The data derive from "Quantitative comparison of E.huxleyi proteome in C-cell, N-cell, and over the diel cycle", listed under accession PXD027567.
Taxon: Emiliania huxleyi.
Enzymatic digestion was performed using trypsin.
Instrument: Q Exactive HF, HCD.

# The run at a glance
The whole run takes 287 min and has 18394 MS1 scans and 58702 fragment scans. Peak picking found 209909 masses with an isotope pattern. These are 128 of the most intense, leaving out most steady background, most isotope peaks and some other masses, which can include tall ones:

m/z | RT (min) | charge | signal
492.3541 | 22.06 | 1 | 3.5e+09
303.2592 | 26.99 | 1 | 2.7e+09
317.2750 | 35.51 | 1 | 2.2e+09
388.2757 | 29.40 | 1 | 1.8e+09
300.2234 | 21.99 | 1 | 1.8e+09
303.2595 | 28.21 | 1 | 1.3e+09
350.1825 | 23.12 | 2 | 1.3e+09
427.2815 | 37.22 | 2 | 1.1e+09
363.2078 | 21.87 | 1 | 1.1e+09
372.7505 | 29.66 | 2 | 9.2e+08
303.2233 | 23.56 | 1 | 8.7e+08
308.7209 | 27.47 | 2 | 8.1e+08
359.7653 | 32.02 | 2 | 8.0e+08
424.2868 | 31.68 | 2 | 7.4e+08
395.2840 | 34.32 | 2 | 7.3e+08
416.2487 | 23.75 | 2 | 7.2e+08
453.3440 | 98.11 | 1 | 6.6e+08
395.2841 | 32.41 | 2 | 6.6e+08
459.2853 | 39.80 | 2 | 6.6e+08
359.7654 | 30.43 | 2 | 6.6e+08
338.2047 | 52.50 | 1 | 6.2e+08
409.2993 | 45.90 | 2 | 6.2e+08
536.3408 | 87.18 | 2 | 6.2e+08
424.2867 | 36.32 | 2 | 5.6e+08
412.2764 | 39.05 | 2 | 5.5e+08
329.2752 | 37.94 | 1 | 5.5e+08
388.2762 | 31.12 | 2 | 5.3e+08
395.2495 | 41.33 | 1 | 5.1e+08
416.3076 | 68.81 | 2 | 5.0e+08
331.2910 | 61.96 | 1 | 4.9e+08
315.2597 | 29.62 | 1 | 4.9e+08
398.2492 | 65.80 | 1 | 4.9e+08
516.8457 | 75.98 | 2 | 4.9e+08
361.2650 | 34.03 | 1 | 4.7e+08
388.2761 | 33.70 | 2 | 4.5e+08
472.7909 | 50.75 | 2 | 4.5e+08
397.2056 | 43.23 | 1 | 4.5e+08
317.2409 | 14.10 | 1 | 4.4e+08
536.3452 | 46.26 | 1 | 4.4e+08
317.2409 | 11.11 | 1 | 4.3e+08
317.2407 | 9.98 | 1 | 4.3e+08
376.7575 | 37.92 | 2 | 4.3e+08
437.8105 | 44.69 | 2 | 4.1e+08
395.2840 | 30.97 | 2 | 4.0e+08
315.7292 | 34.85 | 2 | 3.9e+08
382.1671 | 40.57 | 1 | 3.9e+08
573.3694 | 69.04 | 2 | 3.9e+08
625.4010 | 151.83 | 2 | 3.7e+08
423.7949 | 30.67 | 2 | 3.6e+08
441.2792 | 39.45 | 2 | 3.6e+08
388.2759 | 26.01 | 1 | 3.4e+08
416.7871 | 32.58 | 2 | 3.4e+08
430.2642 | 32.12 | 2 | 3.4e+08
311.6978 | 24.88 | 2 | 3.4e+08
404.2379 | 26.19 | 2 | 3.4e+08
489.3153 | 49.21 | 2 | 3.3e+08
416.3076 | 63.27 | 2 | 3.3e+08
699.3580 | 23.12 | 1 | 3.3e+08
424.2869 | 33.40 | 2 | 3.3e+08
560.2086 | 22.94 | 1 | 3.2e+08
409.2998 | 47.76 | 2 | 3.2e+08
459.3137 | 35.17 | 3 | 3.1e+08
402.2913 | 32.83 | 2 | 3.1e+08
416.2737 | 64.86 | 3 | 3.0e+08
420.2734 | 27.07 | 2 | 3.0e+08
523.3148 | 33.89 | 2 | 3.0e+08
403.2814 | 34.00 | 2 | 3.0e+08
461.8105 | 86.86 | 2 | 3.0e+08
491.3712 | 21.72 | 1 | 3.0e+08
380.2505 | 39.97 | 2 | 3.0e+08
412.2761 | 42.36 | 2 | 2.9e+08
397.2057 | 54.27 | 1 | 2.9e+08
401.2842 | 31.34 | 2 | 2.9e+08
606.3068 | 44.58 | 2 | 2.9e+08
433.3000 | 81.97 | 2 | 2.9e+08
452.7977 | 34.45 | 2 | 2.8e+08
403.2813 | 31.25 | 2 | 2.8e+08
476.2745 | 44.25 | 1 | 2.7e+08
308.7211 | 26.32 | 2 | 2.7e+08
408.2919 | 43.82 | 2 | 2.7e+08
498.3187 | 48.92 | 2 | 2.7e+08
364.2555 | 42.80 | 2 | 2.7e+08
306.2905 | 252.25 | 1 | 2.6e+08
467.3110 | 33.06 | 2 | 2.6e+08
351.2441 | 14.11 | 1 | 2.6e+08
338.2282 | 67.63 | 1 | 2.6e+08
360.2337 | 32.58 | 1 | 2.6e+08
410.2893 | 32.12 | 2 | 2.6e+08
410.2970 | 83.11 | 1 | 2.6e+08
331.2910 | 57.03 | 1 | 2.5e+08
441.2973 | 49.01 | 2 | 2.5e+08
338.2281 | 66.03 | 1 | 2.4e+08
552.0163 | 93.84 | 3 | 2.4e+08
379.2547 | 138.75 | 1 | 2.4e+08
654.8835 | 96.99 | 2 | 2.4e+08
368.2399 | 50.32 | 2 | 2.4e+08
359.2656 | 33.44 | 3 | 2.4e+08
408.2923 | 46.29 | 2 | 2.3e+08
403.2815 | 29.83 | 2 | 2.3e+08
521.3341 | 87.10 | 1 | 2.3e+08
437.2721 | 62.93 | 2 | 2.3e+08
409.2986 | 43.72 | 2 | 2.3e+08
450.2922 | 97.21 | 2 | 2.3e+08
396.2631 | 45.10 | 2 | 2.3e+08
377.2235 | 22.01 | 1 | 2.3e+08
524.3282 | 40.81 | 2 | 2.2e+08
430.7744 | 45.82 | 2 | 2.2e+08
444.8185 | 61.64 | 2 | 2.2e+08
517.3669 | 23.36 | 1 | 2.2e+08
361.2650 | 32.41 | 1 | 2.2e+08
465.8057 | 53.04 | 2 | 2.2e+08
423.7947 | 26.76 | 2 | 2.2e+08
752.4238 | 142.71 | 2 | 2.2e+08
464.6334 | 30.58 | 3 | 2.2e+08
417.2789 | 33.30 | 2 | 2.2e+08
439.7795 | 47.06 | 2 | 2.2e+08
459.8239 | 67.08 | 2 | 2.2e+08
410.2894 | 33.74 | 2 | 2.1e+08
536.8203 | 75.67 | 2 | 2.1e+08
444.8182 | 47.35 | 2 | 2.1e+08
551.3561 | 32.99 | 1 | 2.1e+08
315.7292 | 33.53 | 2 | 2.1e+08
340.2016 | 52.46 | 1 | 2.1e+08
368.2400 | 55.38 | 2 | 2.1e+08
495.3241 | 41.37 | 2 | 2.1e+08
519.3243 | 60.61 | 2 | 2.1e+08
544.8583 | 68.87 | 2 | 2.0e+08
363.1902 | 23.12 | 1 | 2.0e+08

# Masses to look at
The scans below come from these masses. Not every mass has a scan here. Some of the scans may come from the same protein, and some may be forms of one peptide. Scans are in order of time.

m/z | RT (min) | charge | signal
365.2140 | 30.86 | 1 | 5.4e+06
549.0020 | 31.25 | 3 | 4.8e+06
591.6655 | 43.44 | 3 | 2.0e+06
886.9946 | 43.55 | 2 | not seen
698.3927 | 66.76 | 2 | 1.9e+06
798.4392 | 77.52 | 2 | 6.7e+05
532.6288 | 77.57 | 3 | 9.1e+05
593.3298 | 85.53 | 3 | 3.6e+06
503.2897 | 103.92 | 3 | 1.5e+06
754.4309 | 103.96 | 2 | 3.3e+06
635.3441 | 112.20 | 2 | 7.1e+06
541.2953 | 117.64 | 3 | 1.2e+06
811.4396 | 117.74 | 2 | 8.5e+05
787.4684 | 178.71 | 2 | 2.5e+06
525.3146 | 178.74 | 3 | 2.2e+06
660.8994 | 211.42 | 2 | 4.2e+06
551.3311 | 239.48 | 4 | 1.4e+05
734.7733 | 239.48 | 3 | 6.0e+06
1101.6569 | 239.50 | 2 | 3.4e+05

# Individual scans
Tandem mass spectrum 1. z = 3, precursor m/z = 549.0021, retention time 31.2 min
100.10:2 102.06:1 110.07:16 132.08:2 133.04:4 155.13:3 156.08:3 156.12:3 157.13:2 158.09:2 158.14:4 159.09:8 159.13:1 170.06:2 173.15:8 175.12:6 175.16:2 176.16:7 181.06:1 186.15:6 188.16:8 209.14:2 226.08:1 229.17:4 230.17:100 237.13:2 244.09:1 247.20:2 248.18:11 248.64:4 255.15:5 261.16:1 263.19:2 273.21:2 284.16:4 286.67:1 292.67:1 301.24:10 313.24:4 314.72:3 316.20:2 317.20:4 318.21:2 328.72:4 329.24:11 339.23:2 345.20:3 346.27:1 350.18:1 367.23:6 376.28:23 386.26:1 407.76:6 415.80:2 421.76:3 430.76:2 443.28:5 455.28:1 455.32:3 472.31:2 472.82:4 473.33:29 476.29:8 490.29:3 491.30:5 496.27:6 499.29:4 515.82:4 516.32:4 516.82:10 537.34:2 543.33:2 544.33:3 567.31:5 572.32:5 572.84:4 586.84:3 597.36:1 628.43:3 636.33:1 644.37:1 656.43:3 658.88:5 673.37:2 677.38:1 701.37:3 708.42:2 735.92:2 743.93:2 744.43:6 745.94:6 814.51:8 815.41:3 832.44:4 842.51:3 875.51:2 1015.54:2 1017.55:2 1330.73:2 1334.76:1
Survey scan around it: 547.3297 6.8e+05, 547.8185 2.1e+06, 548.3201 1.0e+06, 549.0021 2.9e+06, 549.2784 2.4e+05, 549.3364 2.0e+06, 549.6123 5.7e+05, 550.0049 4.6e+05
Best candidate: [TMT6plex]-VNEENK[TMT6plex]PK[TMT6plex]
Confidence: 0.99
Other candidates: -
Source protein: Peptidase M24 domain-containing protein (EHUX00137_LOCUS35417, A0A7S3TAY1)
Matched peaks: 102.06 is E immonium | 230.17 is intact tag | 301.24 is a1 | 329.24 is b1 | 376.28 is y1 | 415.80 is y3++ | 443.28 is b2 | 455.32 is y2-H2O | 472.82 is y4++ | 473.33 is y2 | 537.34 is y5++ | 543.33 is parent-NH3+++ | 544.33 is a3 | 572.32 is b3 | 586.84 is b6++ | 658.88 is y7++ | 673.37 is a4 | 701.37 is b4 | 815.41 is b5

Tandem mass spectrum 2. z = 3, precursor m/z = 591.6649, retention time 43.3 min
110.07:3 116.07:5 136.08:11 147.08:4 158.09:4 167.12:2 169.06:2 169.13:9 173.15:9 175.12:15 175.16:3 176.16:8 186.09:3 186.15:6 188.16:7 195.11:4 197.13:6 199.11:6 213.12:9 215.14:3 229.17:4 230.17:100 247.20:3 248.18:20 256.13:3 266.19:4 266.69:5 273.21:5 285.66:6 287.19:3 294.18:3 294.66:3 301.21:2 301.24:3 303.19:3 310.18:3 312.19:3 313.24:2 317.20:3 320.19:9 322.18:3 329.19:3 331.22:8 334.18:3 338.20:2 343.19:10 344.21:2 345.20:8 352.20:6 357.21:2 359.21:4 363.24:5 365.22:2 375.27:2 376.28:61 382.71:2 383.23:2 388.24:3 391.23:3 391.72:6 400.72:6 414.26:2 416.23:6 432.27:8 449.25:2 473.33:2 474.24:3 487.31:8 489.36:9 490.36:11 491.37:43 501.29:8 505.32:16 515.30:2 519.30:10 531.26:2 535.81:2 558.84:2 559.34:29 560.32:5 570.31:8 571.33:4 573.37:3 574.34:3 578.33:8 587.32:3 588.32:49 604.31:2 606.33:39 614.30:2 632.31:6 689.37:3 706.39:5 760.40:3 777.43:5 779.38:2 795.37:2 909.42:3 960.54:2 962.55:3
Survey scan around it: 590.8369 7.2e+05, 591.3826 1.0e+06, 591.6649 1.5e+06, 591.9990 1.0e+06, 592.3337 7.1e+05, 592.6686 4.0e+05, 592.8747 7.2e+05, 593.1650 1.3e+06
Best candidate: [TMT6plex]-TTSSPPPVANSEK[TMT6plex]
Confidence: 0.99
Other candidates: -
Source protein: Peptidase M24 domain-containing protein (EHUX00137_LOCUS35417, A0A7S3TAY1)
Matched peaks: 230.17 is intact tag | 294.18 is int. PPV | 331.22 is b1 | 365.22 is int. PPVA | 376.28 is y1 | 391.23 is int. PPPV | 414.26 is b2-H2O | 432.27 is b2 | 487.31 is y2-H2O | 501.29 is b3-H2O | 505.32 is y2 | 519.30 is b3 | 535.81 is y8++ | 574.34 is y3-H2O | 578.33 is a4 | 588.32 is b4-H2O | 606.33 is b4 | 689.37 is y4-NH3 | 706.39 is y4 | 760.40 is y5-NH3 | 777.43 is y5

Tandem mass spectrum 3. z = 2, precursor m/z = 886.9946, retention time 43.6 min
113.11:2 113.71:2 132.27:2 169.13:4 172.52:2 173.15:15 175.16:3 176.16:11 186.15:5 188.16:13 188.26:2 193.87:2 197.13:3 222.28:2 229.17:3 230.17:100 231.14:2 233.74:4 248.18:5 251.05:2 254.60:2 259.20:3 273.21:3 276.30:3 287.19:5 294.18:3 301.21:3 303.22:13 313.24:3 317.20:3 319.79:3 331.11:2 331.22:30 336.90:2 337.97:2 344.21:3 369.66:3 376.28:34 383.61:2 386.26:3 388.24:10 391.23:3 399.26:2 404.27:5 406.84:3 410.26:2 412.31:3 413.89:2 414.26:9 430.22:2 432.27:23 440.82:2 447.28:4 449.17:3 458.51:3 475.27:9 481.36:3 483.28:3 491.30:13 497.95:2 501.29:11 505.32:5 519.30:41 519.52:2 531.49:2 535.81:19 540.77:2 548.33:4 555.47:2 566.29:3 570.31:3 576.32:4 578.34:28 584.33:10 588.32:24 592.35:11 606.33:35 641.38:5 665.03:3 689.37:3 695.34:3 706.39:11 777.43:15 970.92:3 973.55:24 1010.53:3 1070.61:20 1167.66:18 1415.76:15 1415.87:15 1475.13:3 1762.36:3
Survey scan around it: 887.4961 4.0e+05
The same neutral mass as scan 2, at another charge and at about the same time. The peaks in common include scan 2's b2, b3, b4, y1, y2, y4, y5 and y8++.
Best candidate: [TMT6plex]-TTSSPPPVANSEK[TMT6plex]
Confidence: 0.99
Other candidates: -
Source protein: Peptidase M24 domain-containing protein (EHUX00137_LOCUS35417, A0A7S3TAY1)
Matched peaks: 169.13 is int. PV-CO | 197.13 is int. PV | 230.17 is intact tag | 294.18 is int. PPV | 303.22 is a1 | 331.22 is b1 | 376.28 is y1 | 391.23 is int. PPPV | 404.27 is a2 | 414.26 is b2-H2O | 432.27 is b2 | 491.30 is a3 | 501.29 is b3-H2O | 505.32 is y2 | 519.30 is b3 | 535.81 is y8++ | 566.29 is int. PPVANS | 578.34 is a4 | 584.33 is y9++ | 588.32 is b4-H2O | 592.35 is y3 | 606.33 is b4 | 689.37 is y4-NH3 | 706.39 is y4 | 777.43 is y5 | 973.55 is y7 | 1070.61 is y8 | 1167.66 is y9

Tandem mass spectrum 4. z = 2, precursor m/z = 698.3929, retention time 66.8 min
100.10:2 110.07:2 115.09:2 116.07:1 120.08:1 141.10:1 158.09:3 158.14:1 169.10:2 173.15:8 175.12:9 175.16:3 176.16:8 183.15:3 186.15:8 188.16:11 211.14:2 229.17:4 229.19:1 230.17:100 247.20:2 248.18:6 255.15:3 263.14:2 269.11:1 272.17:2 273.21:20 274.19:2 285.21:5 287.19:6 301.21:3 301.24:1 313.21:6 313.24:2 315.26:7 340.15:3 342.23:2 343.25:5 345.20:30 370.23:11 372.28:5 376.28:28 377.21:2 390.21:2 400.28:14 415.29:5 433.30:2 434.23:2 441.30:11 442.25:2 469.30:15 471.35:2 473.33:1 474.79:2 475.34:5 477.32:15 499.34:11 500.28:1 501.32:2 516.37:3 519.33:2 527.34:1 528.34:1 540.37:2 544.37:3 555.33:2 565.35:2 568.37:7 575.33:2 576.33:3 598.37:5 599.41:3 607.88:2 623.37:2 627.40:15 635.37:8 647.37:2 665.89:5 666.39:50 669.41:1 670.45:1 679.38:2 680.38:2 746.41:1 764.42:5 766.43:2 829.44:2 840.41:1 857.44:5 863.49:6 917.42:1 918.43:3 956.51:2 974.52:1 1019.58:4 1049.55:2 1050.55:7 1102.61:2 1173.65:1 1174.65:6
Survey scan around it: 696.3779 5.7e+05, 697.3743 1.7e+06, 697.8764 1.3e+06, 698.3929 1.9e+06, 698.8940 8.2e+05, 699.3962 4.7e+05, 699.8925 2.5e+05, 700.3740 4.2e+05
Best candidate: [TMT6plex]-M[Oxidation]GVVEC[Carbamidomethyl]VK[TMT6plex]
Confidence: 0.90
Other candidates: -
Source protein: Peptidase M24 domain-containing protein (EHUX00137_LOCUS35417, A0A7S3TAY1)
Matched peaks: 230.17 is intact tag | 370.23 is b2-CH4SO | 376.28 is y1 | 377.21 is b1 | 434.23 is b2 | 469.30 is b3-CH4SO | 475.34 is y2 | 568.37 is b4-CH4SO | 635.37 is y3 | 666.39 is parent-CH4SO++ | 746.41 is y4-H2O | 764.42 is y4 | 857.44 is b6-CH4SO | 863.49 is y5 | 956.51 is b7-CH4SO | 1019.58 is y7
Likely also present: [TMT6plex]-DPLC[Carbamidomethyl]SDTK[TMT6plex] (2+), giving 442.25 is b2 | 477.32 is y2 | 555.33 is b3 | 679.38 is y4 | 917.42 is b6 | 1049.55 is y7

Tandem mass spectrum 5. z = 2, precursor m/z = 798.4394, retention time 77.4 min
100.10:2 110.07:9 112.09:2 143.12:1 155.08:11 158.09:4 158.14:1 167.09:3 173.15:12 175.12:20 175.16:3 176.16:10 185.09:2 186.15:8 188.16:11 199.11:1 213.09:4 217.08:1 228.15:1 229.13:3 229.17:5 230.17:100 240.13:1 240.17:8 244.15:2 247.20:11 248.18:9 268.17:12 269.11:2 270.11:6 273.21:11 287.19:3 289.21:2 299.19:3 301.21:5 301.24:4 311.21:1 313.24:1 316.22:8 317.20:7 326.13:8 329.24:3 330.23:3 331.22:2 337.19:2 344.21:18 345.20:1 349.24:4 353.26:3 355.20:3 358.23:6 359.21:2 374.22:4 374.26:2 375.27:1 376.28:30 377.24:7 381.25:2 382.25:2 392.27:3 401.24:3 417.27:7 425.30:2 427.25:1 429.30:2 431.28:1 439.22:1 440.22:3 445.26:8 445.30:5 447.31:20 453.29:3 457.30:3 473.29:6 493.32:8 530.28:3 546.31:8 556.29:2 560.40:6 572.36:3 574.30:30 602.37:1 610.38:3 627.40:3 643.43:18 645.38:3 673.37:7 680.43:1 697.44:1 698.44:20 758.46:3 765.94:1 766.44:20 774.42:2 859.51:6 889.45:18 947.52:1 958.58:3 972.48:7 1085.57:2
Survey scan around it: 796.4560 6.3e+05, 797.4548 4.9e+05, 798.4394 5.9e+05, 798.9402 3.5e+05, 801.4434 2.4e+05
Best candidate: [TMT6plex]-NTEVTDM[Oxidation]IAK[TMT6plex]
Confidence: 0.95
Other candidates: -
Source protein: Peptidase M24 domain-containing protein (EHUX00137_LOCUS35417, A0A7S3TAY1)
Matched peaks: 230.17 is intact tag | 316.22 is a1 | 344.21 is b1 | 376.28 is y1 | 417.27 is a2 | 427.25 is b2-H2O | 429.30 is y2-H2O | 445.26 is b2 | 447.31 is y2 | 546.31 is a3 | 556.29 is b3-H2O | 560.40 is y3 | 574.30 is b3 | 643.43 is y4-CH4SO | 645.38 is a4 | 673.37 is b4 | 758.46 is y5-CH4SO | 766.44 is parent-CH4SO++ | 774.42 is b5 | 859.51 is y6-CH4SO | 889.45 is b6 | 958.58 is y7-CH4SO | 972.48 is b7-CH4SO | 1085.57 is b8-CH4SO

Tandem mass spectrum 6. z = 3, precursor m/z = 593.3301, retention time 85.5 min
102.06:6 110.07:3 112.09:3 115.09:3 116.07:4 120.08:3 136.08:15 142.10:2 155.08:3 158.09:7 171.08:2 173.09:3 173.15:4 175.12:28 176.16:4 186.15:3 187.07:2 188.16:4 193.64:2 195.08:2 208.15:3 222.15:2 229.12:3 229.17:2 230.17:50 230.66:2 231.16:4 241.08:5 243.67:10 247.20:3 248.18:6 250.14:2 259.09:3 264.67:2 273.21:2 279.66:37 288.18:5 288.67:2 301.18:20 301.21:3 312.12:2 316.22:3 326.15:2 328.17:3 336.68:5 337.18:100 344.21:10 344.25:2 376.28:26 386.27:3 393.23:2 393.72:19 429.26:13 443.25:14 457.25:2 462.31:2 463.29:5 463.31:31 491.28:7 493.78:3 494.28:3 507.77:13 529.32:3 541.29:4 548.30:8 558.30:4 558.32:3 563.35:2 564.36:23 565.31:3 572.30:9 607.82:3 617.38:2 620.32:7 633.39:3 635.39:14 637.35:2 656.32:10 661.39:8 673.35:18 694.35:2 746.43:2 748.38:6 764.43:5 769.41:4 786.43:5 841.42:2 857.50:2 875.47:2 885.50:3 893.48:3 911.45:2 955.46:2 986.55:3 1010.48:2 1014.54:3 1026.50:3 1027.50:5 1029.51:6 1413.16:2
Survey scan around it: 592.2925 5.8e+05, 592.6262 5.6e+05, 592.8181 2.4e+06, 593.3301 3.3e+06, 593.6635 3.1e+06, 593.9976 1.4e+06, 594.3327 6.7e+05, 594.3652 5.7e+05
Best candidate: [TMT6plex]-RGDDLVEEATSK[TMT6plex]
Confidence: 0.99
Other candidates: -
Source protein: Peptidase M24 domain-containing protein (EHUX00137_LOCUS35417, A0A7S3TAY1)
Matched peaks: 102.06 is E immonium | 112.09 is R-NH3 immonium | 155.08 is int. AT-H2O | 173.09 is int. AT | 193.64 is b1++ | 222.15 is b2++ | 229.12 is int. DL | 230.17 is intact tag | 241.08 is int. EE-H2O | 259.09 is int. EE | 279.66 is b3++ | 328.17 is b4-H2O++ | 337.18 is b4++ | 376.28 is y1 | 386.27 is b1 | 393.72 is b5++ | 443.25 is b6++ | 463.31 is y2 | 507.77 is b7++ | 541.29 is b3-NH3 | 558.32 is b3 | 564.36 is y3 | 572.30 is b8++ | 607.82 is b9++ | 617.38 is y4-H2O | 635.39 is y4 | 656.32 is b4-NH3 | 673.35 is b4 | 746.43 is y5-H2O | 764.43 is y5 | 769.41 is b5-NH3 | 786.43 is b5 | 857.50 is a6 | 875.47 is y6-H2O | 885.50 is b6 | 893.48 is y6 | 986.55 is a7 | 1014.54 is b7
Likely also present: [TMT6plex]-NFEQYVR (2+), giving 175.12 is y1 | 491.28 is b2 | 565.31 is y4 | 620.32 is b3 | 694.35 is y5 | 748.38 is b4 | 841.42 is y6 | 911.45 is b5

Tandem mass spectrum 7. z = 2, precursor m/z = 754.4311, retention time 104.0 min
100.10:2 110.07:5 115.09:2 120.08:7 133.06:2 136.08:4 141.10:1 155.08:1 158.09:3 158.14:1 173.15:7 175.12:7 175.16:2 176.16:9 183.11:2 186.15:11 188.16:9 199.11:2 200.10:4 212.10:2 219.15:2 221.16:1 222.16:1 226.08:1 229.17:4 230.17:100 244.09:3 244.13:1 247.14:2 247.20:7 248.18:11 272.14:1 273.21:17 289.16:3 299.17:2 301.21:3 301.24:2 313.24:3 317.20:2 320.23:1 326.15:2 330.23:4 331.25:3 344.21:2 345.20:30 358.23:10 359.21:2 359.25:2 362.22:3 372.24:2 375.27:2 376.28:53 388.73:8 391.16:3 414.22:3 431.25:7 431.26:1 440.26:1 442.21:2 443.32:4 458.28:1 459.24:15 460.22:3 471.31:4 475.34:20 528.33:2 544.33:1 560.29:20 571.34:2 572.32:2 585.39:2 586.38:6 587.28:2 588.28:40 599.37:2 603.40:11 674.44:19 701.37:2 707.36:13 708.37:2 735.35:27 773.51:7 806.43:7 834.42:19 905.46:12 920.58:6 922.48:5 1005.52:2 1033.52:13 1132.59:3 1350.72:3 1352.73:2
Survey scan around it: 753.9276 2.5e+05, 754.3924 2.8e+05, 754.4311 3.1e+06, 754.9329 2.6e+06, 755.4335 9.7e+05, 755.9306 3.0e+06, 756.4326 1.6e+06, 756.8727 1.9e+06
Best candidate: [TMT6plex]-DNEFVAQVK[TMT6plex]
Confidence: 0.99
Other candidates: -
Source protein: Peptidase M24 domain-containing protein (EHUX00137_LOCUS35417, A0A7S3TAY1)
Matched peaks: 120.08 is F immonium | 200.10 is int. AQ | 219.15 is int. FV-CO | 226.08 is int. NE-H2O | 230.17 is intact tag | 244.09 is int. NE | 247.14 is int. FV | 299.17 is int. VAQ | 317.20 is a1 | 345.20 is b1 | 359.25 is y1-NH3 | 376.28 is y1 | 391.16 is int. NEF | 431.25 is a2 | 442.21 is b2-NH3 | 459.24 is b2 | 475.34 is y2 | 560.29 is a3 | 585.39 is y3-H2O | 586.38 is y3-NH3 | 588.28 is b3 | 603.40 is y3 | 674.44 is y4 | 707.36 is a4 | 735.35 is b4 | 773.51 is y5 | 806.43 is a5 | 834.42 is b5 | 905.46 is b6 | 920.58 is y6 | 1005.52 is a7 | 1033.52 is b7 | 1132.59 is b8

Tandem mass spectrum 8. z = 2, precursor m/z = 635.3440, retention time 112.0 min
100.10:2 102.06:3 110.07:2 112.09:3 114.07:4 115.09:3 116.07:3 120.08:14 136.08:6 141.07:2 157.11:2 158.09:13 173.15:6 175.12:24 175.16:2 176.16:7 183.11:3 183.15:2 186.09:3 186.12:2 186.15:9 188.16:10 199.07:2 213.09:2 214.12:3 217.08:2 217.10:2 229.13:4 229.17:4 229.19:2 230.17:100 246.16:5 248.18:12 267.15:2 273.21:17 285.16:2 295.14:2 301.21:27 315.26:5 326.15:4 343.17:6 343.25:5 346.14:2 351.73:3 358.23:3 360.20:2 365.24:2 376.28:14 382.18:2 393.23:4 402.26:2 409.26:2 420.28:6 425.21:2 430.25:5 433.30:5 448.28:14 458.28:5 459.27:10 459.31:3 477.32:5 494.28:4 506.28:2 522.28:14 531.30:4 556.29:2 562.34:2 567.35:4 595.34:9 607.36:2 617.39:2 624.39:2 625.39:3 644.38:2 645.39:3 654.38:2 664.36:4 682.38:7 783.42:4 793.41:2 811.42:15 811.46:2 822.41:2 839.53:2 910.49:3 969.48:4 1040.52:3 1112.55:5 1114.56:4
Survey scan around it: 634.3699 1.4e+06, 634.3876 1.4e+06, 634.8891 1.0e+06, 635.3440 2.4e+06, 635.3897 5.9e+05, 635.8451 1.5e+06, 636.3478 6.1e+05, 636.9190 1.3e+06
Best candidate: [TMT6plex]-AFFSEVNAR
Confidence: 0.99
Other candidates: -
Source protein: Peptidase M24 domain-containing protein (EHUX00137_LOCUS35417, A0A7S3TAY1)
Matched peaks: 102.06 is E immonium | 112.09 is R-NH3 immonium | 120.08 is F immonium | 157.11 is y1-H2O | 158.09 is y1-NH3 | 175.12 is y1 | 229.13 is y2-NH3 | 230.17 is intact tag | 246.16 is y2 | 273.21 is a1 | 285.16 is int. VNA | 301.21 is b1 | 343.17 is y3-NH3 | 360.20 is y3 | 382.18 is int. FFS | 420.28 is a2 | 448.28 is b2 | 459.27 is y4 | 567.35 is a3 | 595.34 is b3 | 654.38 is a4 | 664.36 is b4-H2O | 682.38 is b4 | 783.42 is a5 | 793.41 is b5-H2O | 811.42 is b5 | 822.41 is y7 | 910.49 is b6 | 969.48 is y8

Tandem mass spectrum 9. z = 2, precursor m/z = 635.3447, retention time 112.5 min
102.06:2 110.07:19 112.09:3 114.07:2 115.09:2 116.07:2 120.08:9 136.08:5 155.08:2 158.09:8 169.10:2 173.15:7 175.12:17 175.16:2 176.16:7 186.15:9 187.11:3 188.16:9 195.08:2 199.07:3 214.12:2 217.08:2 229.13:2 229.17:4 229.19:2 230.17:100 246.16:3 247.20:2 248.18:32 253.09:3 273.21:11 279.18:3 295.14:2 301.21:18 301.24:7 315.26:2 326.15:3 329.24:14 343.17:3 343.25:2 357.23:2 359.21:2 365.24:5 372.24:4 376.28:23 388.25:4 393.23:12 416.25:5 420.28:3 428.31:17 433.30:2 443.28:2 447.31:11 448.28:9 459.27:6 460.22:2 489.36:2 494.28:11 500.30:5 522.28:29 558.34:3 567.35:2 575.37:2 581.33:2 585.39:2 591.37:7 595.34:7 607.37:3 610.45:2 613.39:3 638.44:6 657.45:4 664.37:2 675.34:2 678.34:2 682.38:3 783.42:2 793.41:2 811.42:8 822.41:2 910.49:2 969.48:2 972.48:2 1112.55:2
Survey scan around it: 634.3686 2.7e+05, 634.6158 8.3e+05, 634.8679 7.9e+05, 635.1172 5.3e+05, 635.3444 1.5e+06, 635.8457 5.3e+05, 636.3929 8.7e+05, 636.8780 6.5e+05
The same precursor as scan 8. The peaks in common include scan 8's b4, b5, b6, y1, y2, y4, y7 and y8.
Best candidate: [TMT6plex]-AFFSEVNAR
Confidence: 0.99
Other candidates: -
Source protein: Peptidase M24 domain-containing protein (EHUX00137_LOCUS35417, A0A7S3TAY1)
Matched peaks: 102.06 is E immonium | 112.09 is R-NH3 immonium | 120.08 is F immonium | 158.09 is y1-NH3 | 175.12 is y1 | 229.13 is y2-NH3 | 230.17 is intact tag | 246.16 is y2 | 273.21 is a1 | 301.21 is b1 | 343.17 is y3-NH3 | 420.28 is a2 | 448.28 is b2 | 459.27 is y4 | 567.35 is a3 | 595.34 is b3 | 664.37 is b4-H2O | 675.34 is y6 | 682.38 is b4 | 783.42 is a5 | 793.41 is b5-H2O | 811.42 is b5 | 822.41 is y7 | 910.49 is b6 | 969.48 is y8

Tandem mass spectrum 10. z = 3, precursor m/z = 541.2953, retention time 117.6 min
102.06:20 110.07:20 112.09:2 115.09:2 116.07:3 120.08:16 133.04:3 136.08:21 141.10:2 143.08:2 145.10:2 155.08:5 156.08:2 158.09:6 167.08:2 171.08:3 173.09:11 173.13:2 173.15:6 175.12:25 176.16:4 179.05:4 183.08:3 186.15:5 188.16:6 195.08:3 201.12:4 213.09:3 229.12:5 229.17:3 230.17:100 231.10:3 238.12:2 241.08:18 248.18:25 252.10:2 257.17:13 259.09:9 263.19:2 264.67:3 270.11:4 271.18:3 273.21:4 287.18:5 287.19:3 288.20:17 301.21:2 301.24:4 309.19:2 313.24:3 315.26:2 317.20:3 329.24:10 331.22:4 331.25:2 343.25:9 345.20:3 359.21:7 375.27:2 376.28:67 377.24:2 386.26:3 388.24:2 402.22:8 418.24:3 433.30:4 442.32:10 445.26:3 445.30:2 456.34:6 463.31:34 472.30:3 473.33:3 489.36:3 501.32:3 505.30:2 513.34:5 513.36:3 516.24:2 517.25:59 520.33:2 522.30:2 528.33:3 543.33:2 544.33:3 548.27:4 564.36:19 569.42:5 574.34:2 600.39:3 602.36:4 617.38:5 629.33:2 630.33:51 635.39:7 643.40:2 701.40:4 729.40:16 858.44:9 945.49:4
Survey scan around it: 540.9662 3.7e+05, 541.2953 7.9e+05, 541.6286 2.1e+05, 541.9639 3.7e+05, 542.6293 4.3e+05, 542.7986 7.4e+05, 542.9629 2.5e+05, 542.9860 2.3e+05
Against scan 6, this peptide measures about 156.10 Da lighter. Recurring here: that scan's y1, y2, y3 and y4. Shifted by that mass: scan 6's b3 to 402.22 (b2 here), b4 to 517.25 (b3 here), b5 to 630.33 (b4 here), b6 to 729.40 (b5 here), b7 to 858.44 (b6 here).
Best candidate: [TMT6plex]-GDDLVEEATSK[TMT6plex]
Confidence: 0.99
Other candidates: -
Source protein: Peptidase M24 domain-containing protein (EHUX00137_LOCUS35417, A0A7S3TAY1)
Matched peaks: 102.06 is E immonium | 230.17 is intact tag | 287.19 is b1 | 309.19 is y4-H2O++ | 376.28 is y1 | 402.22 is b2 | 445.30 is y2-H2O | 463.31 is y2 | 517.25 is b3 | 564.36 is y3 | 617.38 is y4-H2O | 630.33 is b4 | 635.39 is y4 | 701.40 is a5 | 729.40 is b5 | 858.44 is b6

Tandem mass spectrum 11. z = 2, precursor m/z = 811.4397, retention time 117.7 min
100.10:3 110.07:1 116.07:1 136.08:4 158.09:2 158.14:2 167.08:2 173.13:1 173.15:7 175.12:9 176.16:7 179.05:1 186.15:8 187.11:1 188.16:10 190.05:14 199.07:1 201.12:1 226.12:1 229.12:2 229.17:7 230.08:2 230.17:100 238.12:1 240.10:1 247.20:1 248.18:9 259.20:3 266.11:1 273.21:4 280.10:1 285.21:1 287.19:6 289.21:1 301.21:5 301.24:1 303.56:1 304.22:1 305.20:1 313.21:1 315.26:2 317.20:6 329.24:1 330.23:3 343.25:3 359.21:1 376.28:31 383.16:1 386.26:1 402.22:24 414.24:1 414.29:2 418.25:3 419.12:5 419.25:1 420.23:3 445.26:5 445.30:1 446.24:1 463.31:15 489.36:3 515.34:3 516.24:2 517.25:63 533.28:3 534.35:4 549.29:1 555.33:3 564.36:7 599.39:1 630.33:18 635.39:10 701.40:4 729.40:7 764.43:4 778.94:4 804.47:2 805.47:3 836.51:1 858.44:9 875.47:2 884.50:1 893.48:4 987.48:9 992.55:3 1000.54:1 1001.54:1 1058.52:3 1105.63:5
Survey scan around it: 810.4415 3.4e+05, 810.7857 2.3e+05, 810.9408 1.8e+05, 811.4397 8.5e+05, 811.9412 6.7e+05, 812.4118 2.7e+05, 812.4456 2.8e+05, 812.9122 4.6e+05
Same neutral mass as scan 10, in a different charge state and at about the same time. Recurring here: scan 10's b3, b4, b5, b6, y1, y2, y3 and y4.
Best candidate: [TMT6plex]-GDDLVEEATSK[TMT6plex]
Confidence: 0.99
Other candidates: -
Source protein: Peptidase M24 domain-containing protein (EHUX00137_LOCUS35417, A0A7S3TAY1)
Matched peaks: 201.12 is int. DL-CO | 229.12 is int. DL | 230.17 is intact tag | 259.20 is a1 | 287.19 is b1 | 376.28 is y1 | 402.22 is b2 | 445.30 is y2-H2O | 463.31 is y2 | 517.25 is b3 | 564.36 is y3 | 630.33 is b4 | 635.39 is y4 | 701.40 is a5 | 729.40 is b5 | 764.43 is y5 | 858.44 is b6 | 875.47 is y6-H2O | 893.48 is y6 | 987.48 is b7 | 992.55 is y7 | 1058.52 is b8 | 1105.63 is y8

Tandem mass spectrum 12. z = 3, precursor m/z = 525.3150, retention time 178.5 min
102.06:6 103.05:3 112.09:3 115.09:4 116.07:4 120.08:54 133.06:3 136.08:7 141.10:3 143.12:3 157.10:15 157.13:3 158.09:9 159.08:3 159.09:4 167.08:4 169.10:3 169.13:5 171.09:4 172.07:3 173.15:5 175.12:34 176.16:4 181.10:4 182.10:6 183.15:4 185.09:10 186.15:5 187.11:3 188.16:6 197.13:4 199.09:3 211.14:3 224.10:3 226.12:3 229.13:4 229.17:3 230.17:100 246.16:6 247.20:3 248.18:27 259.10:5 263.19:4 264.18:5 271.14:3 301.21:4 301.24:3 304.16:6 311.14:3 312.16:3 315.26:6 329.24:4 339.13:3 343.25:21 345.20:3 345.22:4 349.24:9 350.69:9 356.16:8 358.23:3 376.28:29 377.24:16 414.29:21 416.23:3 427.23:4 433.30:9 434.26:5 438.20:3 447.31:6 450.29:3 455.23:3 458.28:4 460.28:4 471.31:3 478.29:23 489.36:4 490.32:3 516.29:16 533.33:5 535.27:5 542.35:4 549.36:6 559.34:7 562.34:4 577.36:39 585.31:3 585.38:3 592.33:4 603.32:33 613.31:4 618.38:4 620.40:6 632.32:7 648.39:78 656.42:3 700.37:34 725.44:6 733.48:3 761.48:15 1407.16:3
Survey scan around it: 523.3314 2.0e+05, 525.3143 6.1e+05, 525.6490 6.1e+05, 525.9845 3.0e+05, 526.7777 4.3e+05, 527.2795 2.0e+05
Best candidate: [TMT6plex]-FTVALLPSGNVAR
Confidence: 0.99
Other candidates: -
Source protein: Peptidase M24 domain-containing protein (EHUX00137_LOCUS35417, A0A7S3TAY1)
Matched peaks: 112.09 is R-NH3 immonium | 120.08 is F immonium | 157.10 is int. PS-CO | 158.09 is y1-NH3 | 167.08 is int. PS-H2O | 172.07 is int. GN | 175.12 is y1 | 183.15 is int. LP-CO | 185.09 is int. PS | 211.14 is int. LP | 229.13 is y2-NH3 | 230.17 is intact tag | 246.16 is y2 | 259.10 is int. SGN | 271.14 is int. GNV | 345.22 is y3 | 349.24 is a1 | 350.69 is y7++ | 356.16 is int. PSGN | 377.24 is b1 | 450.29 is a2 | 455.23 is int. PSGNV | 460.28 is b2-H2O | 478.29 is b2 | 516.29 is y5 | 549.36 is a3 | 559.34 is b3-H2O | 577.36 is b3 | 585.31 is y6-H2O | 603.32 is y6 | 620.40 is a4 | 648.39 is b4 | 700.37 is y7 | 733.48 is a5 | 761.48 is b5

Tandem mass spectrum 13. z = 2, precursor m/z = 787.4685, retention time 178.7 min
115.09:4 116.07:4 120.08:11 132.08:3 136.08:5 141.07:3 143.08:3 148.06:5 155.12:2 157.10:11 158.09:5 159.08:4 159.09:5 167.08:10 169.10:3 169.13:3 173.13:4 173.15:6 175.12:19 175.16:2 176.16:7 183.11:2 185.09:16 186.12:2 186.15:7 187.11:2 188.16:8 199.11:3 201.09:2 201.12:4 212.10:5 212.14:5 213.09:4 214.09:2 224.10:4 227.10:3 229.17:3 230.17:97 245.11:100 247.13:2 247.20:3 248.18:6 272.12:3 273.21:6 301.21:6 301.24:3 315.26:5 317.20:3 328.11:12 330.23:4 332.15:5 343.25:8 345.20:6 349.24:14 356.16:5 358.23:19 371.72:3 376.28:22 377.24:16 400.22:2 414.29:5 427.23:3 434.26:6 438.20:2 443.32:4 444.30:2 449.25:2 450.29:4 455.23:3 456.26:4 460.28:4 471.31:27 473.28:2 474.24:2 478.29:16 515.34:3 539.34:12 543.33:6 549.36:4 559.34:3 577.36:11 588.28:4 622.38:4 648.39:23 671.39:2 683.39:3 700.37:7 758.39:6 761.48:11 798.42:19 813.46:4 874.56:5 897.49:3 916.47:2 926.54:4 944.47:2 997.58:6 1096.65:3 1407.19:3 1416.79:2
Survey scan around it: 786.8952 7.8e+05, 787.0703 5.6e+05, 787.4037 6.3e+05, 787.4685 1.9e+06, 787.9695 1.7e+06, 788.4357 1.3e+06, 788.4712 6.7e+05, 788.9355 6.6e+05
Same neutral mass as scan 12, in a different charge state and at about the same time. The peaks in common include scan 12's b1, b2, b3, b4, b5, y1 and y7.
Best candidate: [TMT6plex]-FTVALLPSGNVAR
Confidence: 0.99
Other candidates: -
Source protein: Peptidase M24 domain-containing protein (EHUX00137_LOCUS35417, A0A7S3TAY1)
Matched peaks: 120.08 is F immonium | 158.09 is y1-NH3 | 175.12 is y1 | 230.17 is intact tag | 349.24 is a1 | 356.16 is int. PSGN | 377.24 is b1 | 450.29 is a2 | 455.23 is int. PSGNV | 460.28 is b2-H2O | 478.29 is b2 | 549.36 is a3 | 559.34 is b3-H2O | 577.36 is b3 | 648.39 is b4 | 700.37 is y7 | 761.48 is b5 | 813.46 is y8 | 874.56 is b6 | 926.54 is y9 | 997.58 is y10 | 1096.65 is y11

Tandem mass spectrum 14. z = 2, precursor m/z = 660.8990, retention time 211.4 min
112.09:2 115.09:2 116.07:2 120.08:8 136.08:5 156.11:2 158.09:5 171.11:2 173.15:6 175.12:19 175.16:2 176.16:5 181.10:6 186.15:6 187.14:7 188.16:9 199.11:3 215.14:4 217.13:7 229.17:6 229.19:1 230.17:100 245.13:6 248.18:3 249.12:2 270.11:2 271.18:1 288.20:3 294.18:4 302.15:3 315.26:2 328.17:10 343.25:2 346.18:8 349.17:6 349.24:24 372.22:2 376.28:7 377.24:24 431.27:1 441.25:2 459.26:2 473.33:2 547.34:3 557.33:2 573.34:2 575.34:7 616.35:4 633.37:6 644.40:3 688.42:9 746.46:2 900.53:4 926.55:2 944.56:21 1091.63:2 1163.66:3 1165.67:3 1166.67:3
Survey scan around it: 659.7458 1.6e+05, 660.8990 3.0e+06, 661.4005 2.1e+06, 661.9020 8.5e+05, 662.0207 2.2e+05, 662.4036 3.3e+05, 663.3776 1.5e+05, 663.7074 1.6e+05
Best candidate: [TMT6plex]-FPTLPFTLR
Confidence: 0.99
Other candidates: -
Source protein: Peptidase M24 domain-containing protein (EHUX00137_LOCUS35417, A0A7S3TAY1)
Matched peaks: 112.09 is R-NH3 immonium | 120.08 is F immonium | 158.09 is y1-NH3 | 175.12 is y1 | 230.17 is intact tag | 271.18 is y2-NH3 | 288.20 is y2 | 328.17 is int. PFT-H2O | 346.18 is int. PFT | 349.24 is a1 | 372.22 is y3-NH3 | 377.24 is b1 | 459.26 is int. TLPF | 547.34 is a3 | 557.33 is b3-H2O | 575.34 is b3 | 616.35 is y5-NH3 | 633.37 is y5 | 688.42 is b4 | 746.46 is y6 | 926.55 is y8-H2O | 944.56 is y8

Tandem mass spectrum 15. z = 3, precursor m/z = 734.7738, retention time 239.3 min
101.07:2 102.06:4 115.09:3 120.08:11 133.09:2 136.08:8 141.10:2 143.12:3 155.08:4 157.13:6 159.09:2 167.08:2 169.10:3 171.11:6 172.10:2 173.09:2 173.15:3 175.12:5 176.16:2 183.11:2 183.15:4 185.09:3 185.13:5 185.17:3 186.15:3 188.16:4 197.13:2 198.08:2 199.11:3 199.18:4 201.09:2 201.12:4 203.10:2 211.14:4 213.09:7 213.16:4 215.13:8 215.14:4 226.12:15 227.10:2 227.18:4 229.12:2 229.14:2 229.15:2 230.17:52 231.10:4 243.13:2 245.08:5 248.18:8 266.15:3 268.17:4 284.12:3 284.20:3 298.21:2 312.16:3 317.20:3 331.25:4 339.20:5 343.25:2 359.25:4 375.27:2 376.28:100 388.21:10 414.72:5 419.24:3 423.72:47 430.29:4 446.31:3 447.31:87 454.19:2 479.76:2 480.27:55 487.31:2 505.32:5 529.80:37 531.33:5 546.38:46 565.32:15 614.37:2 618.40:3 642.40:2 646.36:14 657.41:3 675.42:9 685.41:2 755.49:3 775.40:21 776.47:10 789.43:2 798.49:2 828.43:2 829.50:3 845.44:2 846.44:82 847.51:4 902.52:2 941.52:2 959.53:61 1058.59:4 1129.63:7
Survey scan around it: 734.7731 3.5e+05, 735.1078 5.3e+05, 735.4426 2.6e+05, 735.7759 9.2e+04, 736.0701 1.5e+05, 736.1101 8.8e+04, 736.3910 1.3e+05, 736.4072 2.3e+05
Best candidate: [TMT6plex]-SLTDEALVALLATEVAK[TMT6plex]
Confidence: 0.99
Other candidates: -
Source protein: Peptidase M24 domain-containing protein (EHUX00137_LOCUS35417, A0A7S3TAY1)
Matched peaks: 102.06 is E immonium | 143.12 is int. VA-CO | 155.08 is int. AT-H2O | 157.13 is int. AL-CO | 171.11 is int. VA | 173.09 is int. AT | 185.13 is int. AL | 185.17 is int. LV-CO | 197.13 is int. LT-H2O | 199.18 is int. LL-CO | 201.09 is int. EA | 201.12 is int. EV-CO | 203.10 is int. TE-CO | 213.09 is int. TE-H2O | 213.16 is int. LV | 215.14 is int. LT | 227.18 is int. LL | 229.12 is int. EV | 230.17 is intact tag | 231.10 is int. TE | 245.08 is int. DE | 284.20 is int. ALV | 298.21 is int. ALL | 317.20 is b1 | 359.25 is y1-NH3 | 376.28 is y1 | 430.29 is b2 | 447.31 is y2 | 531.33 is b3 | 546.38 is y3 | 646.36 is b4 | 657.41 is y4-H2O | 675.42 is y4 | 775.40 is b5 | 776.47 is y5 | 828.43 is b6-H2O | 829.50 is y6-H2O | 846.44 is b6 | 847.51 is y6 | 941.52 is b7-H2O | 959.53 is b7 | 1058.59 is b8 | 1129.63 is b9

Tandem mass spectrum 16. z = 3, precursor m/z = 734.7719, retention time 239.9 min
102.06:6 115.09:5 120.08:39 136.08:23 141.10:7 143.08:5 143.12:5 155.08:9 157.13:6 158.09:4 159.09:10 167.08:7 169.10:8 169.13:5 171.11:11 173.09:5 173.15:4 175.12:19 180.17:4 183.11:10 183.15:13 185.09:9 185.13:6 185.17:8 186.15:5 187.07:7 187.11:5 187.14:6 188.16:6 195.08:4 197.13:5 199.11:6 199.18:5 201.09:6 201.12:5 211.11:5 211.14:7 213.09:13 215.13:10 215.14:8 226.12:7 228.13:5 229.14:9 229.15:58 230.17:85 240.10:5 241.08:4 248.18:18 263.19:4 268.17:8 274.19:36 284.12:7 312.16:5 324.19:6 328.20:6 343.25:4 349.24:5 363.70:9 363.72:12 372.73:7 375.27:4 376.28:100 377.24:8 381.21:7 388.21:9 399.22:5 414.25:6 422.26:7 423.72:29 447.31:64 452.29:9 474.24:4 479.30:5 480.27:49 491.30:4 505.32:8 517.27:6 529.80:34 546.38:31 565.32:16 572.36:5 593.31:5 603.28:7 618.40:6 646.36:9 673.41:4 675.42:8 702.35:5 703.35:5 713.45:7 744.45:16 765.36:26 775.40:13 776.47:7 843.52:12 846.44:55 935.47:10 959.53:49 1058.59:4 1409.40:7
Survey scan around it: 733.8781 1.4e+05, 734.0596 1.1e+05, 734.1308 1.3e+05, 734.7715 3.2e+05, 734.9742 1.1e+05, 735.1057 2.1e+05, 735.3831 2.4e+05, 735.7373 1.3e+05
Same precursor as scan 15. Shared peaks include that scan's b6, b7, b8, y1, y2, y3, y4 and y5.
Best candidate: [TMT6plex]-SLTDEALVALLATEVAK[TMT6plex]
Confidence: 0.99
Other candidates: -
Source protein: Peptidase M24 domain-containing protein (EHUX00137_LOCUS35417, A0A7S3TAY1)
Matched peaks: 102.06 is E immonium | 230.17 is intact tag | 376.28 is y1 | 447.31 is y2 | 546.38 is y3 | 646.36 is b4 | 675.42 is y4 | 775.40 is b5 | 776.47 is y5 | 846.44 is b6 | 959.53 is b7 | 1058.59 is b8

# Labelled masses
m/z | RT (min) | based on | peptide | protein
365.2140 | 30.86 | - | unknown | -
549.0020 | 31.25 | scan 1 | [TMT6plex]-VNEENK[TMT6plex]PK[TMT6plex] | Peptidase M24 domain-containing protein (A0A7S3TAY1)
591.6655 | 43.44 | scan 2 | [TMT6plex]-TTSSPPPVANSEK[TMT6plex] | Peptidase M24 domain-containing protein (A0A7S3TAY1)
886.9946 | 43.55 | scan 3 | [TMT6plex]-TTSSPPPVANSEK[TMT6plex] | Peptidase M24 domain-containing protein (A0A7S3TAY1)
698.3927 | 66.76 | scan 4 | [TMT6plex]-M[Oxidation]GVVEC[Carbamidomethyl]VK[TMT6plex] | Peptidase M24 domain-containing protein (A0A7S3TAY1)
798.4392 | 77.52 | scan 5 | [TMT6plex]-NTEVTDM[Oxidation]IAK[TMT6plex] | Peptidase M24 domain-containing protein (A0A7S3TAY1)
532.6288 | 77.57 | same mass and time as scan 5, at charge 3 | [TMT6plex]-NTEVTDM[Oxidation]IAK[TMT6plex] | Peptidase M24 domain-containing protein (A0A7S3TAY1)
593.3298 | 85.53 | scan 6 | [TMT6plex]-RGDDLVEEATSK[TMT6plex] | Peptidase M24 domain-containing protein (A0A7S3TAY1)
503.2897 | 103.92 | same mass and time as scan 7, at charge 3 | [TMT6plex]-DNEFVAQVK[TMT6plex] | Peptidase M24 domain-containing protein (A0A7S3TAY1)
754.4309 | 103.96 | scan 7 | [TMT6plex]-DNEFVAQVK[TMT6plex] | Peptidase M24 domain-containing protein (A0A7S3TAY1)
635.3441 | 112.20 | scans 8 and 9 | [TMT6plex]-AFFSEVNAR | Peptidase M24 domain-containing protein (A0A7S3TAY1)
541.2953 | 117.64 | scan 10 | [TMT6plex]-GDDLVEEATSK[TMT6plex] | Peptidase M24 domain-containing protein (A0A7S3TAY1)
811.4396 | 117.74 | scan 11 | [TMT6plex]-GDDLVEEATSK[TMT6plex] | Peptidase M24 domain-containing protein (A0A7S3TAY1)
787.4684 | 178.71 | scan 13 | [TMT6plex]-FTVALLPSGNVAR | Peptidase M24 domain-containing protein (A0A7S3TAY1)
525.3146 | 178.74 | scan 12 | [TMT6plex]-FTVALLPSGNVAR | Peptidase M24 domain-containing protein (A0A7S3TAY1)
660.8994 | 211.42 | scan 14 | [TMT6plex]-FPTLPFTLR | Peptidase M24 domain-containing protein (A0A7S3TAY1)
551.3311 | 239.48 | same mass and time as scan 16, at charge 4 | [TMT6plex]-SLTDEALVALLATEVAK[TMT6plex] | Peptidase M24 domain-containing protein (A0A7S3TAY1)
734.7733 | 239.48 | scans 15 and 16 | [TMT6plex]-SLTDEALVALLATEVAK[TMT6plex] | Peptidase M24 domain-containing protein (A0A7S3TAY1)
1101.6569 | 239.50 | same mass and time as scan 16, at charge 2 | [TMT6plex]-SLTDEALVALLATEVAK[TMT6plex] | Peptidase M24 domain-containing protein (A0A7S3TAY1)

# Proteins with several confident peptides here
- Scans 1, 2, 3, 4, 5, 6, 7, 8, 9, 10, 11, 12, 13, 14, 15 and 16: 11 peptides of Peptidase M24 domain-containing protein (EHUX00137_LOCUS35417, A0A7S3TAY1). These scans cover residues 91-102, 207-216, 249-256, 306-323, 332-339 and 353-404 of its 422 residues.